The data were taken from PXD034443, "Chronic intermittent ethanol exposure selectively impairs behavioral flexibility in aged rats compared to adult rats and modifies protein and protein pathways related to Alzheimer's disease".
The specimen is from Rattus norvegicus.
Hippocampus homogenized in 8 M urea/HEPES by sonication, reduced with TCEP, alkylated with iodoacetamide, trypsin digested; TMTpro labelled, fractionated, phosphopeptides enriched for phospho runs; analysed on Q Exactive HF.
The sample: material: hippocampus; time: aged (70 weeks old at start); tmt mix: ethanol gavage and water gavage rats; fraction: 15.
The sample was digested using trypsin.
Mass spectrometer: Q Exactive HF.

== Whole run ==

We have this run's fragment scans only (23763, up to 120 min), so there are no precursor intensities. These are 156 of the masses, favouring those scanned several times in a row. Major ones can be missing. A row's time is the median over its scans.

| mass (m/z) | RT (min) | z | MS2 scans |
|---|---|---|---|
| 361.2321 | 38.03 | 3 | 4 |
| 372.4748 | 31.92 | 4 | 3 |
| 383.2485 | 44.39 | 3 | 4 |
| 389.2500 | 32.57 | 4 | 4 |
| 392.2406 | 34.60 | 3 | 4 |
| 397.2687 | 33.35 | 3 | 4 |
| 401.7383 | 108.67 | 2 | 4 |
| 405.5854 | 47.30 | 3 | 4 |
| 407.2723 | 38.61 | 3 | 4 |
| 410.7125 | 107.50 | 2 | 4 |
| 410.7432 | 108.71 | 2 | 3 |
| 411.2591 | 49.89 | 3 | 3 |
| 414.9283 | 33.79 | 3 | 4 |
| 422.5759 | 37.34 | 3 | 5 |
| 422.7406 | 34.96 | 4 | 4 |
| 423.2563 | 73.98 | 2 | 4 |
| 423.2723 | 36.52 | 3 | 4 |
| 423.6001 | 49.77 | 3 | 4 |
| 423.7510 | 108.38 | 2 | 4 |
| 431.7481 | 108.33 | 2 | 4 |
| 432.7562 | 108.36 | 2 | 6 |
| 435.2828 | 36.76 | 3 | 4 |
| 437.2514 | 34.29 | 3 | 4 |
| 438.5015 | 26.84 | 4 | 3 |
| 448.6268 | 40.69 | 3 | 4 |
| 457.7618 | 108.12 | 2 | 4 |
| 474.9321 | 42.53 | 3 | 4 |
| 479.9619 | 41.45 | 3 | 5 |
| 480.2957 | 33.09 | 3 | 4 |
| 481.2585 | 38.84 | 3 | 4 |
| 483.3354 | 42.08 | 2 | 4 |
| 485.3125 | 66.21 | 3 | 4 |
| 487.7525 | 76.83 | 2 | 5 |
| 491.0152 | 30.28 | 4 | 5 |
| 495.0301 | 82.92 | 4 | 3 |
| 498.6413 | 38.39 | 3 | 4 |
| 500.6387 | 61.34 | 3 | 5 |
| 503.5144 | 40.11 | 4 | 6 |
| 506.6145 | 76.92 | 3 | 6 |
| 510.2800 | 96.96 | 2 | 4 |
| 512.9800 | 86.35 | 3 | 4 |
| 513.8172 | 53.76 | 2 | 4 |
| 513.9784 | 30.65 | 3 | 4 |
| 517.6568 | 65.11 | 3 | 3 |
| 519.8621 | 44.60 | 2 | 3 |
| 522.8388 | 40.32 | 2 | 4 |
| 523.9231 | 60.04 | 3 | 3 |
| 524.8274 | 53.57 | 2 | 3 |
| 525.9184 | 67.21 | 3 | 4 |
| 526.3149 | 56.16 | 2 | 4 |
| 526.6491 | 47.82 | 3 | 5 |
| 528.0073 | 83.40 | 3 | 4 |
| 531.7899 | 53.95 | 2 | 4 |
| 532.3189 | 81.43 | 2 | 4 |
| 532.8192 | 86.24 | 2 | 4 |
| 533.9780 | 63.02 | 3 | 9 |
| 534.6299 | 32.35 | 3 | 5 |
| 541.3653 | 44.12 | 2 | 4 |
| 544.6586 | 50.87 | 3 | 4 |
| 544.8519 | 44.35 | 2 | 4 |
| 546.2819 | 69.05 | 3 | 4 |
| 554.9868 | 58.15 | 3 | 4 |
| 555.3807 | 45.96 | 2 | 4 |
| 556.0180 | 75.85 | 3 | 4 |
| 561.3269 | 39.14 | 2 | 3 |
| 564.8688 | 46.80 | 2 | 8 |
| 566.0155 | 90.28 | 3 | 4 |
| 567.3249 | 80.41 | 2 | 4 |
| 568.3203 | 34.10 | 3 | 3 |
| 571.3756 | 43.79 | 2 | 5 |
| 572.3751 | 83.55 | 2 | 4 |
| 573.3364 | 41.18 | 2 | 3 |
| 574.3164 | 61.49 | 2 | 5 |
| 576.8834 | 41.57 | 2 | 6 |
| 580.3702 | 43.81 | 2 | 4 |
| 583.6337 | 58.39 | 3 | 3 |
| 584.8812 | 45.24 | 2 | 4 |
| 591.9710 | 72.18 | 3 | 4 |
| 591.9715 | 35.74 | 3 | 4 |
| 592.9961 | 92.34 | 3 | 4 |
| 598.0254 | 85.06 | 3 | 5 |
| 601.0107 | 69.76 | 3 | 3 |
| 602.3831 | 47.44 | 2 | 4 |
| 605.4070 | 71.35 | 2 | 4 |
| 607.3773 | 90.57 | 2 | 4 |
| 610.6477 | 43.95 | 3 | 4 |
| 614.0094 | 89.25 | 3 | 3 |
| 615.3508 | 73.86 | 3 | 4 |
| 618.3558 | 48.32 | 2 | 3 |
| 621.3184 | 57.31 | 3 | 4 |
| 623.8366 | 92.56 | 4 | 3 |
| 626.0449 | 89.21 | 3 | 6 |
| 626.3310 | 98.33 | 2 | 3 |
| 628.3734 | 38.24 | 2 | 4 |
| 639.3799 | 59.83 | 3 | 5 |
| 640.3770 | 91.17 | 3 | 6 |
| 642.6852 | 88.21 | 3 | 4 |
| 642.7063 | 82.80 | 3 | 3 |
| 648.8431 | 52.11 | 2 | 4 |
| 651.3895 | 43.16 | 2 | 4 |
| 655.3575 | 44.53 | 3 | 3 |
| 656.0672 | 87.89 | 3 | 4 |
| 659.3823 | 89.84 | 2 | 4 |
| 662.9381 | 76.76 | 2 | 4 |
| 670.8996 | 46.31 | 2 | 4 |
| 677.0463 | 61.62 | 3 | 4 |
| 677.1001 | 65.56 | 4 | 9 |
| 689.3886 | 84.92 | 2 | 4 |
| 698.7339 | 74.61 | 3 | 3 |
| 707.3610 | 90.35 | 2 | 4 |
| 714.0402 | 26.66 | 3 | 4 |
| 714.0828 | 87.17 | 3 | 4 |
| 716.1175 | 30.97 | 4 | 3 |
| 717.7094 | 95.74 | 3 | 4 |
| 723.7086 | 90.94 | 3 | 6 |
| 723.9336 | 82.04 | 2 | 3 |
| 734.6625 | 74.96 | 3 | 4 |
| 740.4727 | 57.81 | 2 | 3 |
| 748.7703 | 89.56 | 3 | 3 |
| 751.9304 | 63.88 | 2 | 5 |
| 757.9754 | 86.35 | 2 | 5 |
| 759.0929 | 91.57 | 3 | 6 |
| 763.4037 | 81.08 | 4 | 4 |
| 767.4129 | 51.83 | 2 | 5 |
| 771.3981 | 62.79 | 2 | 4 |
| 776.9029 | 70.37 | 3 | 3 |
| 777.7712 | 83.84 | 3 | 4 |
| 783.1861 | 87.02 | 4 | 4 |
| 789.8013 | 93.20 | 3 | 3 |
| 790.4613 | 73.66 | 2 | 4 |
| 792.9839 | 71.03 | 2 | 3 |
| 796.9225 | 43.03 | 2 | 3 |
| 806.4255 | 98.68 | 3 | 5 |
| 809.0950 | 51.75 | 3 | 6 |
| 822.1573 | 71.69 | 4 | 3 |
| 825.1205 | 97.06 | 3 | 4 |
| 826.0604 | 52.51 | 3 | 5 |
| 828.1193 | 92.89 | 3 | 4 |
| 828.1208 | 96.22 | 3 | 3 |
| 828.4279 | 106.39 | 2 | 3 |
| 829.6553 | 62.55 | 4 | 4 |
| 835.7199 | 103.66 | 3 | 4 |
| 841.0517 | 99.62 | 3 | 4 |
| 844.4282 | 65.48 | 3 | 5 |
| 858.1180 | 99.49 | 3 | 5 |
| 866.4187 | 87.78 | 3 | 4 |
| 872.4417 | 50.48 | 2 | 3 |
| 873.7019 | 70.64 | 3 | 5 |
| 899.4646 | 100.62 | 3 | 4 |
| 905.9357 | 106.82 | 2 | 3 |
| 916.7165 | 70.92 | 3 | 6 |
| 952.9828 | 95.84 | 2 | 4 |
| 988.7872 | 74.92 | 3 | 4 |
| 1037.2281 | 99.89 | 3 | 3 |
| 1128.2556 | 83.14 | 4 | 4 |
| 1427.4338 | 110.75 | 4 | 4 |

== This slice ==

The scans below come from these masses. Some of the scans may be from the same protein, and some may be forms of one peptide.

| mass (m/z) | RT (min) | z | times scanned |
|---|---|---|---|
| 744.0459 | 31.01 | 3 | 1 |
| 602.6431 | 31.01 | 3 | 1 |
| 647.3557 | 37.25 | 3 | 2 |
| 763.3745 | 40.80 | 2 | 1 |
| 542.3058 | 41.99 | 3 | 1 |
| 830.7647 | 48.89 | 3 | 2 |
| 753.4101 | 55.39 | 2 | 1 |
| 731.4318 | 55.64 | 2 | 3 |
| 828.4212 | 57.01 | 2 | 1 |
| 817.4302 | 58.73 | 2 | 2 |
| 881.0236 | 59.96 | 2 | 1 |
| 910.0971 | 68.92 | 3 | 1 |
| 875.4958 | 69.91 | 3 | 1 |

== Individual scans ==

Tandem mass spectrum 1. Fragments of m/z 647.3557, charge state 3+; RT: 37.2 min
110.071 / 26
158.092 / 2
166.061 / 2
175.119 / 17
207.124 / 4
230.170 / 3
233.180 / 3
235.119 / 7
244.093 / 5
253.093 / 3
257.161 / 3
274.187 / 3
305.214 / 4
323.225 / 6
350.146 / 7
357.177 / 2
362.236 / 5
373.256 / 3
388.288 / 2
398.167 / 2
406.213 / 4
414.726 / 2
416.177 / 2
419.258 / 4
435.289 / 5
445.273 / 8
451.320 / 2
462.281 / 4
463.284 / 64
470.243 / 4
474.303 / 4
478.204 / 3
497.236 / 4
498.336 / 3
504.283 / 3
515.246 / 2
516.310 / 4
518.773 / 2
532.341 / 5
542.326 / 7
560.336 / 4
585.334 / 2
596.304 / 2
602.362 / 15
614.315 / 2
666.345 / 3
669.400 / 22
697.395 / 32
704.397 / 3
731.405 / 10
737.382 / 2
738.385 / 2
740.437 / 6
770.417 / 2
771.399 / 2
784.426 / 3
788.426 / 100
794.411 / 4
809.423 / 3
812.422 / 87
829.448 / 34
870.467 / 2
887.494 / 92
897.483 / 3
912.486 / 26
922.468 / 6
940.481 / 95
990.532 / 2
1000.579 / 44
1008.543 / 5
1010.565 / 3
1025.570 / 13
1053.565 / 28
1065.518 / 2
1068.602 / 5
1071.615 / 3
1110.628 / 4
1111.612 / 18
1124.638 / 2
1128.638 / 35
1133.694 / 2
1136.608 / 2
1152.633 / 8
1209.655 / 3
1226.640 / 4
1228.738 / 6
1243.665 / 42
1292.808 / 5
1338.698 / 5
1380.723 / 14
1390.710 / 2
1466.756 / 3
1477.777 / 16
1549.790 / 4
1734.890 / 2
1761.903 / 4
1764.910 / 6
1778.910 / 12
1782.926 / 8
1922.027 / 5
Sequences that fit:
1) (+304.21)-GTPHDQLVGEQTVVR, 99%
From: SET binding factor 2 (Sbf2, A0A8I6A009)
What each peak is: 175.12 y1 | 274.19 y2 | 373.26 y3 | 474.30 y4 | 602.36 y5 | 731.41 y6 | 788.43 y7 | 887.49 y8 | 1000.58 y9 | 1128.64 y10 | 1243.67 y11 | 1380.72 y12 | 1477.78 y13 | 362.24 b1 | 463.28 b2 | 560.34 b3 | 697.40 b4 | 812.42 b5 | 940.48 b6 | 1053.57 b7 | 1152.63 b8 | 1209.66 b9 | 1338.70 b10 | 1466.76 b11 | 158.09 y1-NH3 | 257.16 y2-NH3 | 585.33 y5-NH3 | 770.42 y7-H2O | 771.40 y7-NH3 | 870.47 y8-NH3 | 1110.63 y10-H2O | 1111.61 y10-NH3 | 1226.64 y11-NH3 | 445.27 b2-H2O | 542.33 b3-H2O | 794.41 b5-H2O | 922.47 b6-H2O | 518.77 b7-NH3(2+) | 1549.79 b12-H2O | 435.29 a2 | 532.34 a3 | 669.40 a4 | 784.43 a5 | 912.49 a6 | 1025.57 a7 | 1124.64 a8 | 207.12 internal-PH-CO | 235.12 internal-PH | 244.09 internal-DQ | 253.09 internal-HD | 350.15 internal-PHD | 357.18 internal-DQL | 416.18 internal-GEQT | 478.20 internal-PHDQ | 110.07 immonium H | 305.21 cleaved tag

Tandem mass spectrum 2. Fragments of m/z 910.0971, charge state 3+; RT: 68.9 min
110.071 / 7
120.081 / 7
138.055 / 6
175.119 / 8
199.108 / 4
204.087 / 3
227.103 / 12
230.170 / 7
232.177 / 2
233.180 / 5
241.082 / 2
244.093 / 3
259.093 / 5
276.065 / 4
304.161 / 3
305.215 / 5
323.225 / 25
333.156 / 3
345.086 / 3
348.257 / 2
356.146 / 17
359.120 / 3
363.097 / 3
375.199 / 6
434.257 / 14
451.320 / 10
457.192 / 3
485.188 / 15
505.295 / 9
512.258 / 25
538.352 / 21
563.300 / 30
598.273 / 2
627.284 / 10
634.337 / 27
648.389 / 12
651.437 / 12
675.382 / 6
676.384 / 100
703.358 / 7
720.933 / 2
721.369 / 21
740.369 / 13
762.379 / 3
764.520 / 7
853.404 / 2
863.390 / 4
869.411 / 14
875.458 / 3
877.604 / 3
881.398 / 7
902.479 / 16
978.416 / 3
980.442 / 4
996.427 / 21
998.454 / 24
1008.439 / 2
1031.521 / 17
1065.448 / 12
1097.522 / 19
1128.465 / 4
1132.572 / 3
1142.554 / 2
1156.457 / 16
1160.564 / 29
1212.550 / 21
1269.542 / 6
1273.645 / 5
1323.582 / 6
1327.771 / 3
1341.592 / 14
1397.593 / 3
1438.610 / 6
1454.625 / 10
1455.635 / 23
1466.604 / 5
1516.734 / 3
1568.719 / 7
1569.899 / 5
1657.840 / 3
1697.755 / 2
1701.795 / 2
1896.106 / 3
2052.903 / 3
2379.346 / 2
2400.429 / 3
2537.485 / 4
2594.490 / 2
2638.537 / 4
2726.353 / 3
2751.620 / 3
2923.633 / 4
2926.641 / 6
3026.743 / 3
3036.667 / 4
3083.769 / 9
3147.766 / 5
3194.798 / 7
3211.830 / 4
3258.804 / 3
Sequences that fit:
1) (+304.21)-EEIPEEELNEDVEEIDHAER, 99%
From: Plasma membrane calcium-transporting ATPase 2 (Atp2b2, P11506)
What each peak is: 175.12 y1 | 304.16 y2 | 375.20 y3 | 512.26 y4 | 627.28 y5 | 740.37 y6 | 869.41 y7 | 998.45 y8 | 1097.52 y9 | 1212.55 y10 | 1341.59 y11 | 1455.64 y12 | 1568.72 y13 | 1697.76 y14 | 2052.90 y17 | 434.26 b1 | 563.30 b2 | 676.38 b3 | 902.48 b5 | 1031.52 b6 | 1160.56 b7 | 1273.65 b8 | 1516.73 b10 | 980.44 y8-H2O | 1323.58 y11-H2O | 1438.61 y12-NH3 | 1142.55 b7-H2O | 648.39 a3 | 1132.57 a7 | 199.11 internal-PE-CO | 227.10 internal-PE | 241.08 internal-EE-H2O | 244.09 internal-NE | 259.09 internal-EE | 356.15 internal-PEE | 359.12 internal-NED | 485.19 internal-PEEE | 598.27 internal-PEEEL | 110.07 immonium H | 305.22 cleaved tag

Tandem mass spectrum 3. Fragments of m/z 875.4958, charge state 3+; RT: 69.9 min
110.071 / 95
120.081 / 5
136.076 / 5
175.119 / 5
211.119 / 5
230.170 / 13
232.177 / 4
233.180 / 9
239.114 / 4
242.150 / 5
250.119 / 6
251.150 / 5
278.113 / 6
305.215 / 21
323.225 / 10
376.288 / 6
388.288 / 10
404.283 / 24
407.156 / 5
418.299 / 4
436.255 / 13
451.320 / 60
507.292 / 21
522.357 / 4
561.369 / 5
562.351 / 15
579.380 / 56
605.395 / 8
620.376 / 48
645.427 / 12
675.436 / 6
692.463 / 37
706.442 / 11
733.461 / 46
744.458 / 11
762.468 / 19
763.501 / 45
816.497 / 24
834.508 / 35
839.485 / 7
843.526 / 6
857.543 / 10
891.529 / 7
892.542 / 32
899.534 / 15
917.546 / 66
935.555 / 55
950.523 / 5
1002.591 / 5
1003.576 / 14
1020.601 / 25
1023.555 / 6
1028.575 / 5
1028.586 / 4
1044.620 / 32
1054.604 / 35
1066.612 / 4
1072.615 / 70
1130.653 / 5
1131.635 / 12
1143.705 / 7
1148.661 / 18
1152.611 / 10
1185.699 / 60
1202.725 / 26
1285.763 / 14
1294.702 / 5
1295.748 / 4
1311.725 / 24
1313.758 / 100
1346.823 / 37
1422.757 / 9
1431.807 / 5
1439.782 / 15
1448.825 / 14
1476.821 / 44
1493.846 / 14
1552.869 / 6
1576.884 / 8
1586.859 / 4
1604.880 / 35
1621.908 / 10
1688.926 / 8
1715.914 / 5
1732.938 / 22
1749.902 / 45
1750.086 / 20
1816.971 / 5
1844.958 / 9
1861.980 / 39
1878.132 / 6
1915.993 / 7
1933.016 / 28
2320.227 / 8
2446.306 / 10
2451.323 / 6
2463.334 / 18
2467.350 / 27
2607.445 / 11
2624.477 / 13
Sequences that fit:
1) (+304.21)-MAIITTHLQYQQEAIQK(+304.21), 99%
From: BLOC-1-related complex subunit 7 (Borcs7, A6JHN6)
What each peak is: 451.32 y1 | 579.38 y2 | 692.46 y3 | 763.50 y4 | 892.54 y5 | 1020.60 y6 | 1148.66 y7 | 1311.73 y8 | 1439.78 y9 | 1552.87 y10 | 436.26 b1 | 507.29 b2 | 620.38 b3 | 733.46 b4 | 834.51 b5 | 935.56 b6 | 1072.62 b7 | 1185.70 b8 | 1313.76 b9 | 1476.82 b10 | 1604.88 b11 | 1732.94 b12 | 1861.98 b13 | 1933.02 b14 | 1023.56 b15(2+) | 561.37 y2-H2O | 562.35 y2-NH3 | 675.44 y3-NH3 | 1002.59 y6-H2O | 1003.58 y6-NH3 | 1130.65 y7-H2O | 1131.64 y7-NH3 | 1294.70 y8-NH3 | 1422.76 y9-NH3 | 816.50 b5-H2O | 917.55 b6-H2O | 1054.60 b7-H2O | 1295.75 b9-H2O | 1586.86 b11-H2O | 1715.91 b12-NH3 | 1844.96 b13-NH3 | 1915.99 b14-NH3 | 1044.62 a7 | 1285.76 a9 | 1448.83 a10 | 1576.88 a11 | 2624.48 prec | 211.12 internal-TH-CO | 239.11 internal-TH | 242.15 internal-LQ | 251.15 internal-HL | 110.07 immonium H | 136.08 immonium Y | 305.22 cleaved tag
Another precursor seems to contribute: (+304.21)-LLSSSGTSDASPAGSPALASYK(+304.21)PTPPK(+304.21) [z=4] - 645.43 y3 | 843.53 y5 | 1152.61 b9 | 1878.13 y12

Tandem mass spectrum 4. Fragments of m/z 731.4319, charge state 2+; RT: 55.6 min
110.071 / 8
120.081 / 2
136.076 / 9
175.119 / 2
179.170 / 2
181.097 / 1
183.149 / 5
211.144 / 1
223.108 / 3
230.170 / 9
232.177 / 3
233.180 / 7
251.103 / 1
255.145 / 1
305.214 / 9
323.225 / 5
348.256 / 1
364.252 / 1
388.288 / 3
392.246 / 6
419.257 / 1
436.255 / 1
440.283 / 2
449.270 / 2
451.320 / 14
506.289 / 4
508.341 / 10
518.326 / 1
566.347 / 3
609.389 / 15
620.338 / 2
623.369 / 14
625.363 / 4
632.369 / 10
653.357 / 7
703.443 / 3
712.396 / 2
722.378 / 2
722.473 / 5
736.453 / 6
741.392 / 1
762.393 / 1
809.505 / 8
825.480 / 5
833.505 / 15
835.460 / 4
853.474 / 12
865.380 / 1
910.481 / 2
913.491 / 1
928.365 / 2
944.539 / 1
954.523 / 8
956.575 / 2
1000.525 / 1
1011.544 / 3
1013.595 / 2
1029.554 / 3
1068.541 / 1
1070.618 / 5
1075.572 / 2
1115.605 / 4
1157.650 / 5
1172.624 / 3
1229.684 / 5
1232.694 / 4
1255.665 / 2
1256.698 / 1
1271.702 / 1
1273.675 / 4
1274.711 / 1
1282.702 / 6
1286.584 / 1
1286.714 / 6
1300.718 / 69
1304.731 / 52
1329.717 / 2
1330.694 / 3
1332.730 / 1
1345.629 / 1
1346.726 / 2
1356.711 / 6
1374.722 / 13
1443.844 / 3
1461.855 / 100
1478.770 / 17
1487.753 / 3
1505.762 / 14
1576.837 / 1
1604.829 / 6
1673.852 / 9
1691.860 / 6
Sequences that fit:
1) (+304.21)-SGGFSITGK(+304.21), 99%
From: LMBR1 domain containing 2 (Lmbrd2, D3ZUP8)
What each peak is: 451.32 y1 | 508.34 y2 | 609.39 y3 | 722.47 y4 | 809.51 y5 | 956.58 y6 | 1013.60 y7 | 1070.62 y8 | 392.25 b1 | 449.27 b2 | 506.29 b3 | 653.36 b4 | 853.47 b6 | 954.52 b7 | 1011.54 b8 | 722.38 b5-H2O | 835.46 b6-H2O | 364.25 a1 | 625.36 a4 | 825.48 a6 | 1461.86 prec | 120.08 immonium F | 305.21 cleaved tag

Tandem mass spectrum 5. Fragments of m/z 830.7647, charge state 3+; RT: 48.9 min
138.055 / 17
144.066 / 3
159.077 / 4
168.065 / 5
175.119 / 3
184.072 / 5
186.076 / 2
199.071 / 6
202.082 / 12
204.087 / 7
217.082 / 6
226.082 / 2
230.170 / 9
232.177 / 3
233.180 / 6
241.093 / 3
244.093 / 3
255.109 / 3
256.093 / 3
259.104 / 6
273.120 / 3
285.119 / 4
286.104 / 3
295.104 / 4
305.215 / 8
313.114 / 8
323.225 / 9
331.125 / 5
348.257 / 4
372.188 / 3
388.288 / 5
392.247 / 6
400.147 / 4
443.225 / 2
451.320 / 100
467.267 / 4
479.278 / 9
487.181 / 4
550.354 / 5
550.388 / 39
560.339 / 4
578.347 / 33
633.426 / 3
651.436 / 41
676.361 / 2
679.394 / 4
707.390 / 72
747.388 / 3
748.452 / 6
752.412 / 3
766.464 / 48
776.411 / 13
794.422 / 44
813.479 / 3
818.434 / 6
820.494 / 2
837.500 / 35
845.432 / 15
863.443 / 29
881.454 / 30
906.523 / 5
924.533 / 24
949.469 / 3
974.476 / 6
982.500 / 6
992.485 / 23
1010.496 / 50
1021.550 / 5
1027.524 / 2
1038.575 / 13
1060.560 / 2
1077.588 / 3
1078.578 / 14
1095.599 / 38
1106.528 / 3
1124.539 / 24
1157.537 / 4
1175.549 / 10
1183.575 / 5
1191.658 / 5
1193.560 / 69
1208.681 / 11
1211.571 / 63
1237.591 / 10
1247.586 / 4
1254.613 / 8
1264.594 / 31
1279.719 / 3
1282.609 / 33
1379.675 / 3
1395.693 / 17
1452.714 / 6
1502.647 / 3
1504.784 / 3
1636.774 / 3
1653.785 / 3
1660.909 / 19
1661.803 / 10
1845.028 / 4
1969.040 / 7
Sequences that fit:
1) (+304.21)-SSVESSENSALGNSADTVK(+304.21), 99%
From: Centrosomal protein of 97 kDa (Cep97, D4AC95)
What each peak is: 451.32 y1 | 550.39 y2 | 651.44 y3 | 766.46 y4 | 837.50 y5 | 924.53 y6 | 1038.58 y7 | 1095.60 y8 | 1208.68 y9 | 1279.72 y10 | 392.25 b1 | 479.28 b2 | 578.35 b3 | 707.39 b4 | 794.42 b5 | 881.45 b6 | 1010.50 b7 | 1124.54 b8 | 1211.57 b9 | 1282.61 b10 | 1395.69 b11 | 1452.71 b12 | 1653.79 b14 | 633.43 y3-H2O | 748.45 y4-H2O | 906.52 y6-H2O | 1021.55 y7-NH3 | 1077.59 y8-H2O | 1078.58 y8-NH3 | 1191.66 y9-NH3 | 560.34 b3-H2O | 776.41 b5-H2O | 863.44 b6-H2O | 992.49 b7-H2O | 1106.53 b8-H2O | 1193.56 b9-H2O | 1264.59 b10-H2O | 1636.77 b14-NH3 | 550.35 a3 | 679.39 a4 | 982.50 a7 | 1183.58 a9 | 1254.61 a10 | 159.08 internal-SA | 184.07 internal-NS-H2O | 199.07 internal-ES-H2O | 202.08 internal-NS | 217.08 internal-ES | 226.08 internal-EN-H2O | 241.09 internal-GNS-H2O | 244.09 internal-EN | 255.11 internal-NSA-H2O | 259.10 internal-GNS | 273.12 internal-NSA | 313.11 internal-SEN-H2O | 331.13 internal-SEN | 372.19 internal-LGNS | 305.22 cleaved tag

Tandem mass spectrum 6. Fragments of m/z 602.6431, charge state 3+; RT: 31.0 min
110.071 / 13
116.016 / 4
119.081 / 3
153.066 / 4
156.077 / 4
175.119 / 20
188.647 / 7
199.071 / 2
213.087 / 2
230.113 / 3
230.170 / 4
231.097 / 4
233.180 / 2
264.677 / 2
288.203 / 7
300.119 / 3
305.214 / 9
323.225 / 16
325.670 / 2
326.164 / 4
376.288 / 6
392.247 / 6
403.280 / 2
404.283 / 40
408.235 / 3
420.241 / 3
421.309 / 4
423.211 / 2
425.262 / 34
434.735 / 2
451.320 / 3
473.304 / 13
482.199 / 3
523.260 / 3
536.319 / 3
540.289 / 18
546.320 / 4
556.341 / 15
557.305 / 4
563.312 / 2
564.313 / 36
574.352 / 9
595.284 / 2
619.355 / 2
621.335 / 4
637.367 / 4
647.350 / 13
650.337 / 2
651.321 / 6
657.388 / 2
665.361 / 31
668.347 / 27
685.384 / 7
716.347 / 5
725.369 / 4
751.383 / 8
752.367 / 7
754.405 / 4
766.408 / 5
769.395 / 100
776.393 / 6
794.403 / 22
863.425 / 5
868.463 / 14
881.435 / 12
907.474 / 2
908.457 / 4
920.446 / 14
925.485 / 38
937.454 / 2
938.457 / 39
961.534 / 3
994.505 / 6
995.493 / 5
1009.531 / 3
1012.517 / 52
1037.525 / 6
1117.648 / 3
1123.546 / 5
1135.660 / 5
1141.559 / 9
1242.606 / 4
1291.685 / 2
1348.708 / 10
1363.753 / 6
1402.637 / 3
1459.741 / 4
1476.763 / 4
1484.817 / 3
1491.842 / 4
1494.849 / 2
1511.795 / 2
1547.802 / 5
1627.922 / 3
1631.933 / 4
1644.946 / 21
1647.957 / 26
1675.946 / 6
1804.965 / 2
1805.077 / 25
Sequences that fit:
1) (+304.21)-VC(+57.02)TESGVTQDHIR, 99%
From: SET binding factor 2 (Sbf2, A0A8I6A009)
What each peak is: 175.12 y1 | 288.20 y2 | 425.26 y3 | 540.29 y4 | 668.35 y5 | 769.40 y6 | 868.46 y7 | 434.74 y7(2+) | 925.49 y8 | 1012.52 y9 | 1141.56 y10 | 1242.61 y11 | 1402.64 y12 | 404.28 b1 | 564.31 b2 | 665.36 b3 | 794.40 b4 | 881.44 b5 | 938.46 b6 | 1037.53 b7 | 408.24 y3-NH3 | 523.26 y4-NH3 | 650.34 y5-H2O | 651.32 y5-NH3 | 325.67 y5-H2O(2+) | 326.16 y5-NH3(2+) | 751.38 y6-H2O | 752.37 y6-NH3 | 907.47 y8-H2O | 908.46 y8-NH3 | 994.51 y9-H2O | 995.49 y9-NH3 | 1123.55 y10-H2O | 647.35 b3-H2O | 776.39 b4-H2O | 863.43 b5-H2O | 920.45 b6-H2O | 376.29 a1 | 536.32 a2 | 637.37 a3 | 766.41 a4 | 1009.53 a7 | 213.09 internal-TE-H2O | 230.11 internal-TQ | 231.10 internal-TE | 482.20 internal-TQDH | 110.07 immonium H | 305.21 cleaved tag

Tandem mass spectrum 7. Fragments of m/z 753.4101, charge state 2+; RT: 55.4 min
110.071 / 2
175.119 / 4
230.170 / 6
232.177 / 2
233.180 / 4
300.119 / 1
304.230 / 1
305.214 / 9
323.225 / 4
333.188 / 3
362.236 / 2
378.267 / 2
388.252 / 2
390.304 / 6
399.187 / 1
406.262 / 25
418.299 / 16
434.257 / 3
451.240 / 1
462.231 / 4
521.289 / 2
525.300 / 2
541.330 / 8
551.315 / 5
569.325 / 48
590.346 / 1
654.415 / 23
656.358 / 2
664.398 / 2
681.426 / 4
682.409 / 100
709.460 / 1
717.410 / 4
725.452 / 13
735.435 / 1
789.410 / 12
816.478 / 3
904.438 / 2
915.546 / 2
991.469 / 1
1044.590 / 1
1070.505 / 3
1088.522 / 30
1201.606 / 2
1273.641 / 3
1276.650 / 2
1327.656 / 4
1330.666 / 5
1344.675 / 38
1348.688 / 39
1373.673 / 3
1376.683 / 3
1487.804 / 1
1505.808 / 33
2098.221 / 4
Sequences that fit:
1) (+304.21)-LPSDVVEESAR, 99%
From: Alpha-2-macroglobulin (A2m, P06238)
What each peak is: 175.12 y1 | 333.19 y3 | 462.23 y4 | 789.41 y7 | 904.44 y8 | 991.47 y9 | 1088.52 y10 | 418.30 b1 | 717.41 b4 | 816.48 b5 | 915.55 b6 | 1044.59 b7 | 1070.51 y10-H2O | 390.30 a1 | 1505.81 prec | 305.21 cleaved tag

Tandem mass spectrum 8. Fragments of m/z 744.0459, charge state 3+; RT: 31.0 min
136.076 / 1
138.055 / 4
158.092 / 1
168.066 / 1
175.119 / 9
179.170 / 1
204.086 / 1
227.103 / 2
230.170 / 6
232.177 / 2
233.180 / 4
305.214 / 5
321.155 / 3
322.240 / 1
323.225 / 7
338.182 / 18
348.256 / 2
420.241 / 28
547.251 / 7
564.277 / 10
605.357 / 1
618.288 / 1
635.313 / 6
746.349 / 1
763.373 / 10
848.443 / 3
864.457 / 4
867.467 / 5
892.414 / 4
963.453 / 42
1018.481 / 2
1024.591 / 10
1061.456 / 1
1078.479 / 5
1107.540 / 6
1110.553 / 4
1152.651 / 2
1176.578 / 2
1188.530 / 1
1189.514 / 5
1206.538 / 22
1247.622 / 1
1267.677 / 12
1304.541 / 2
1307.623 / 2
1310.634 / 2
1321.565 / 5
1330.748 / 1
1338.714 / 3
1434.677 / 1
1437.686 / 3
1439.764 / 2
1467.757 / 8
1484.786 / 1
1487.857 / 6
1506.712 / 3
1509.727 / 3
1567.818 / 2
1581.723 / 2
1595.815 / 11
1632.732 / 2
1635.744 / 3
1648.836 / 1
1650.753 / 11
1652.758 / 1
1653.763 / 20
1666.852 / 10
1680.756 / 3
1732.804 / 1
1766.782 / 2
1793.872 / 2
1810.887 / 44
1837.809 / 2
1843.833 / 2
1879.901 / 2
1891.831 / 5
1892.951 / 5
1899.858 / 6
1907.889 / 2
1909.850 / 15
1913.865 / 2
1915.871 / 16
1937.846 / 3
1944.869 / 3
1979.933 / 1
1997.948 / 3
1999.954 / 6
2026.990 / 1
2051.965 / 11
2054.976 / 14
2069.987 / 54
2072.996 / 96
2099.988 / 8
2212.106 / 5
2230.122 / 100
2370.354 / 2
Sequences that fit:
1) (+304.21)-N(+0.98)GK(+304.21)DQDAEQAPEYR, 99%
From: Myelin-oligodendrocyte glycoprotein (Mog, Q63345)
What each peak is: 175.12 y1 | 338.18 y2 | 564.28 y4 | 635.31 y5 | 763.37 y6 | 892.41 y7 | 963.45 y8 | 1078.48 y9 | 1206.54 y10 | 1321.57 y11 | 1810.89 y13 | 420.24 b1 | 1024.59 b4 | 1152.65 b5 | 1267.68 b6 | 1338.71 b7 | 1467.76 b8 | 1595.82 b9 | 1666.85 b10 | 1892.95 b12 | 158.09 y1-NH3 | 321.16 y2-NH3 | 547.25 y4-NH3 | 618.29 y5-NH3 | 746.35 y6-NH3 | 1061.46 y9-NH3 | 1188.53 y10-H2O | 1189.51 y10-NH3 | 1304.54 y11-NH3 | 1793.87 y13-NH3 | 1648.84 b10-H2O | 1439.76 a8 | 1567.82 a9 | 2230.12 prec | 605.36 internal-GK(+304.21)D | 136.08 immonium Y | 305.21 cleaved tag

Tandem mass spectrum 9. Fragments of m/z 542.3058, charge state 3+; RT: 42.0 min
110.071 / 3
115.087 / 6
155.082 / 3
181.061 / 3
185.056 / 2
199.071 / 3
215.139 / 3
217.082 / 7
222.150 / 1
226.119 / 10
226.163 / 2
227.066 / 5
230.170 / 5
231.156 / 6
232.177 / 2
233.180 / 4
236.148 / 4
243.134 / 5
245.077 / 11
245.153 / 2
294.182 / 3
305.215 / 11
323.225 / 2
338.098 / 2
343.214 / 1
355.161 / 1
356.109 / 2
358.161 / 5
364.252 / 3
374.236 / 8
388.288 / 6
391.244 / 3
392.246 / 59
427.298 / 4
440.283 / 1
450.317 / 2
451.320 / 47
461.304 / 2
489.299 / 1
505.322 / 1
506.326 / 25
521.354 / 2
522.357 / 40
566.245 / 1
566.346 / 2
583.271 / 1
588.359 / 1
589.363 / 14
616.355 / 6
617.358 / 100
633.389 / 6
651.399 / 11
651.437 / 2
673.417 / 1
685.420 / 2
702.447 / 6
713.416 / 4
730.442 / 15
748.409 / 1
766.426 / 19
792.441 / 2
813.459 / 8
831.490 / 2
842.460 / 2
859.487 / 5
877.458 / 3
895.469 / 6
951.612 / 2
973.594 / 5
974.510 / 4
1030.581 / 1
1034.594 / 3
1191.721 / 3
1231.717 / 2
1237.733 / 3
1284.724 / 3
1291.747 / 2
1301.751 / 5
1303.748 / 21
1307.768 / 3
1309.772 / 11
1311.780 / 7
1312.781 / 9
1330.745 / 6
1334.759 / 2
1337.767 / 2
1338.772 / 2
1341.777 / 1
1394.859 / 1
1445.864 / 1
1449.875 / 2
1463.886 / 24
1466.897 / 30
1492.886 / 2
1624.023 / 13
Sequences that fit:
1) (+304.21)-SPQLEDEAK(+304.21), 99%
From: Proenkephalin-A (Penk, P04094)
What each peak is: 451.32 y1 | 226.16 y1(2+) | 522.36 y2 | 651.40 y3 | 766.43 y4 | 895.47 y5 | 392.25 b1 | 489.30 b2 | 617.36 b3 | 730.44 b4 | 859.49 b5 | 974.51 b6 | 633.39 y3-H2O | 748.41 y4-H2O | 877.46 y5-H2O | 713.42 b4-NH3 | 842.46 b5-NH3 | 364.25 a1 | 461.30 a2 | 589.36 a3 | 702.45 a4 | 831.49 a5 | 215.14 internal-LE-CO | 217.08 internal-ED-CO | 226.12 internal-PQ | 227.07 internal-ED-H2O | 243.13 internal-LE | 245.08 internal-ED | 358.16 internal-LED | 583.27 internal-PQLED | 305.22 cleaved tag

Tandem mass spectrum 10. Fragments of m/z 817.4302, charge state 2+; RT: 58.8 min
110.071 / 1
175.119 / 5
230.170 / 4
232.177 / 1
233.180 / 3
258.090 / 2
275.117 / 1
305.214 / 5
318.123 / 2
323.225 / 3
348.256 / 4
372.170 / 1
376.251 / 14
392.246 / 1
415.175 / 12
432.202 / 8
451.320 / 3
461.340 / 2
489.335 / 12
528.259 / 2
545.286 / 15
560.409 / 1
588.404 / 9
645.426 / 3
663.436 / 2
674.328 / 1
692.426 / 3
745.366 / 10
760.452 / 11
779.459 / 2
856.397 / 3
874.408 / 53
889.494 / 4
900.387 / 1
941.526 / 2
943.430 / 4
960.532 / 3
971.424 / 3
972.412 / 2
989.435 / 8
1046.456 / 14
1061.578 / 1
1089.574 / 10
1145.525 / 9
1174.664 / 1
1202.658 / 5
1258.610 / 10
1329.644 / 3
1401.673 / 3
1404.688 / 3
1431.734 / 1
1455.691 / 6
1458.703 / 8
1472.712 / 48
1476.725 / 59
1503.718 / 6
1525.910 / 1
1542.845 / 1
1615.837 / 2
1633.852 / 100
Sequences that fit:
1) (+304.21)-ALVGDEAELPC(+57.02)R, 99%
From: Myelin-oligodendrocyte glycoprotein (Mog, Q63345)
What each peak is: 175.12 y1 | 432.20 y3 | 545.29 y4 | 674.33 y5 | 745.37 y6 | 874.41 y7 | 989.44 y8 | 1046.46 y9 | 1145.53 y10 | 1258.61 y11 | 376.25 b1 | 489.34 b2 | 588.40 b3 | 645.43 b4 | 760.45 b5 | 889.49 b6 | 960.53 b7 | 1089.57 b8 | 1202.66 b9 | 318.12 y2-NH3 | 415.18 y3-NH3 | 528.26 y4-NH3 | 856.40 y7-H2O | 971.42 y8-H2O | 972.41 y8-NH3 | 348.26 a1 | 461.34 a2 | 560.41 a3 | 1061.58 a8 | 1174.66 a9 | 1633.85 prec | 258.09 internal-PC(+57.02) | 305.21 cleaved tag

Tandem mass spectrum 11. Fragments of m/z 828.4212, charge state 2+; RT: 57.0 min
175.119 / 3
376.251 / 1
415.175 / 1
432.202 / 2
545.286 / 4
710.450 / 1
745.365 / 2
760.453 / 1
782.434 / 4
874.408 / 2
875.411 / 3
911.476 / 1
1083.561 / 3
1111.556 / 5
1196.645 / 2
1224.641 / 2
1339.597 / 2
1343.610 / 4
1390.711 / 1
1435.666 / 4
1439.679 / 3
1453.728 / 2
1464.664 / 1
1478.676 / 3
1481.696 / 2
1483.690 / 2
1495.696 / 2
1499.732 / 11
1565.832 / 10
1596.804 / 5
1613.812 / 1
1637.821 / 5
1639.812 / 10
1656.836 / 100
Sequences that fit:
1) (+304.21)-ALVGDEAELPC(+57.02)R with a sodium ion in place of a proton (+21.982 Da); the site is not settled, 40%
2) other, 60%
From: Myelin-oligodendrocyte glycoprotein (Mog, Q63345), if the peptide is right
What each peak is: 175.12 y1 | 432.20 y3 | 545.29 y4 | 745.37 y6 | 874.41 y7 | 376.25 b1 | 782.43 b5 | 911.48 b6 | 1111.56 b8 | 1224.64 b9 | 415.18 y3-NH3 | 1083.56 a8 | 1196.65 a9

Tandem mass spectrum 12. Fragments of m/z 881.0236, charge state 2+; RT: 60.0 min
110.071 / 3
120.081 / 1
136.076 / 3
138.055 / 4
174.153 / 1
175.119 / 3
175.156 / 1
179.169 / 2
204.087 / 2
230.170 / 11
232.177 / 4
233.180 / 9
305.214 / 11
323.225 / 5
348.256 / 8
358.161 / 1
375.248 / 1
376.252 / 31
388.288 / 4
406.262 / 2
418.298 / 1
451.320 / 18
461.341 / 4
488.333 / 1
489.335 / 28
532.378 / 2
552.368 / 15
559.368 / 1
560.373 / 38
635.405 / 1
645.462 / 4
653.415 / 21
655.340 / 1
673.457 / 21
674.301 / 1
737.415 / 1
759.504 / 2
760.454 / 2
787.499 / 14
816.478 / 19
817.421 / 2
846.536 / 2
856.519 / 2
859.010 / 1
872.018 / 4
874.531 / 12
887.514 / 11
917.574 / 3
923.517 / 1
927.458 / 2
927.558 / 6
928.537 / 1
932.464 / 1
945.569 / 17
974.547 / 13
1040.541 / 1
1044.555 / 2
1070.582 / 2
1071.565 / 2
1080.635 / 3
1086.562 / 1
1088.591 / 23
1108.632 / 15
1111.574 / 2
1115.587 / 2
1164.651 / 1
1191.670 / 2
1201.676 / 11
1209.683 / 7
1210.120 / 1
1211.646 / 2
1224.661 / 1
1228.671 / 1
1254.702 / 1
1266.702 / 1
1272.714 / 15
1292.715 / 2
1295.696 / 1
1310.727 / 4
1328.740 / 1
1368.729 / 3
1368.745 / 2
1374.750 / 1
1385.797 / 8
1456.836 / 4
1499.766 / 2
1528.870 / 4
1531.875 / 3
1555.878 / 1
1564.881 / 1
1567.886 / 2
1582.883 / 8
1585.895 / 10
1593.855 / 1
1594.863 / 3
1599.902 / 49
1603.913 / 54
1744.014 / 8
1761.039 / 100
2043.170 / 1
Sequences that fit:
1) (+304.21)-AIAINSAYTTK(+304.21), 99%
From: Plasma membrane calcium-transporting ATPase 2 (Atp2b2, P11506)
What each peak is: 451.32 y1 | 552.37 y2 | 653.42 y3 | 816.48 y4 | 887.51 y5 | 974.55 y6 | 1088.59 y7 | 1201.68 y8 | 1272.71 y9 | 1385.80 y10 | 376.25 b1 | 489.34 b2 | 560.37 b3 | 673.46 b4 | 787.50 b5 | 874.53 b6 | 945.57 b7 | 1108.63 b8 | 1209.68 b9 | 1310.73 b10 | 635.41 y3-H2O | 1070.58 y7-H2O | 1071.57 y7-NH3 | 1254.70 y9-H2O | 856.52 b6-H2O | 927.56 b7-H2O | 928.54 b7-NH3 | 1191.67 b9-H2O | 1292.72 b10-H2O | 348.26 a1 | 461.34 a2 | 532.38 a3 | 645.46 a4 | 759.50 a5 | 846.54 a6 | 917.57 a7 | 1080.64 a8 | 872.02 prec-H2O(2+) | 1761.04 prec | 136.08 immonium Y | 305.21 cleaved tag

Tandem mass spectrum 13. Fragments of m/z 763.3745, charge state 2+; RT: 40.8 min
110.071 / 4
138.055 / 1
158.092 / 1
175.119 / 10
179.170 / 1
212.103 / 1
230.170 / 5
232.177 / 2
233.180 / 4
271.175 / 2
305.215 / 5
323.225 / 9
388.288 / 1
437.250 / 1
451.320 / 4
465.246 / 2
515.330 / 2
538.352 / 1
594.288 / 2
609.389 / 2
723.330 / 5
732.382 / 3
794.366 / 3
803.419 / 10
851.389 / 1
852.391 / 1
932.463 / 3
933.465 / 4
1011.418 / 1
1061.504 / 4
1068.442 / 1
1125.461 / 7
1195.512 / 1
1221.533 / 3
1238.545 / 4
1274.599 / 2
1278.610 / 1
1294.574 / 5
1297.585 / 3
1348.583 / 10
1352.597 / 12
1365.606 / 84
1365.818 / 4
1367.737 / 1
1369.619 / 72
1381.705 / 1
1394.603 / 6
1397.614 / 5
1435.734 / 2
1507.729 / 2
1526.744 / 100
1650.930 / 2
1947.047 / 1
Sequences that fit:
1) (+304.21)-C(+57.02)EEAGC(+57.02)GGLLR, 90%
From: NAD-dependent protein deacylase sirtuin-5, mitochondrial (Sirt5, Q68FX9)
What each peak is: 175.12 y1 | 515.33 y5 | 732.38 y7 | 803.42 y8 | 932.46 y9 | 1061.50 y10 | 465.25 b1 | 594.29 b2 | 723.33 b3 | 794.37 b4 | 851.39 b5 | 1011.42 b6 | 1068.44 b7 | 1125.46 b8 | 1238.55 b9 | 158.09 y1-NH3 | 271.18 y2-NH3 | 437.25 a1 | 305.22 cleaved tag

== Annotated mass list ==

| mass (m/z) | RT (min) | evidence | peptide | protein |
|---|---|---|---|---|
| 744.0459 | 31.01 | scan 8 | (+304.21)-N(+0.98)GK(+304.21)DQDAEQAPEYR | Mog |
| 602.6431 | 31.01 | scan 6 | (+304.21)-VC(+57.02)TESGVTQDHIR | Sbf2 |
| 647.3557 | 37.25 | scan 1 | (+304.21)-GTPHDQLVGEQTVVR | Sbf2 |
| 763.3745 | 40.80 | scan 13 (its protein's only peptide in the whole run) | (+304.21)-C(+57.02)EEAGC(+57.02)GGLLR | Sirt5 (rests on one peptide) |
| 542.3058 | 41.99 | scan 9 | (+304.21)-SPQLEDEAK(+304.21) | Penk |
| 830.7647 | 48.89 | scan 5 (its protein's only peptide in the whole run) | (+304.21)-SSVESSENSALGNSADTVK(+304.21) | Cep97 (rests on one peptide) |
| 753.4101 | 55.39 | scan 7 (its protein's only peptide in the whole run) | (+304.21)-LPSDVVEESAR | A2m (rests on one peptide) |
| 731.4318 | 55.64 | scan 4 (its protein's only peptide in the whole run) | (+304.21)-SGGFSITGK(+304.21) | Lmbrd2 (rests on one peptide) |
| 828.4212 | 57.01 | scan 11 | (+304.21)-ALVGDEAELPC(+57.02)R and a sodium ion in place of a proton (+21.982 Da), position not fixed by the fragments (only a guess) | Mog, if the peptide is right |
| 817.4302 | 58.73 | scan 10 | (+304.21)-ALVGDEAELPC(+57.02)R | Mog |
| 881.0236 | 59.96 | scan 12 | (+304.21)-AIAINSAYTTK(+304.21) | Atp2b2 |
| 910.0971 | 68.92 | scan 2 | (+304.21)-EEIPEEELNEDVEEIDHAER | Atp2b2 |
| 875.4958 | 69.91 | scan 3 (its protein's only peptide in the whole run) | (+304.21)-MAIITTHLQYQQEAIQK(+304.21) | Borcs7 (rests on one peptide) |

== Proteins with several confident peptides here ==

- Scans 1 and 6: 2 peptides of SET binding factor 2 (Sbf2, A0A8I6A009). These scans cover residues 824-836 and 927-941 of its 1904 residues.
- Scans 2 and 12: 2 peptides of Plasma membrane calcium-transporting ATPase 2 (Atp2b2, P11506). These scans cover residues 541-551 and 1102-1121 of its 1243 residues.
- Scans 8 and 10: 2 peptides of Myelin-oligodendrocyte glycoprotein (Mog, Q63345). These scans cover residues 41-52 and 80-93 of its 245 residues. Scan 11 may belong here too.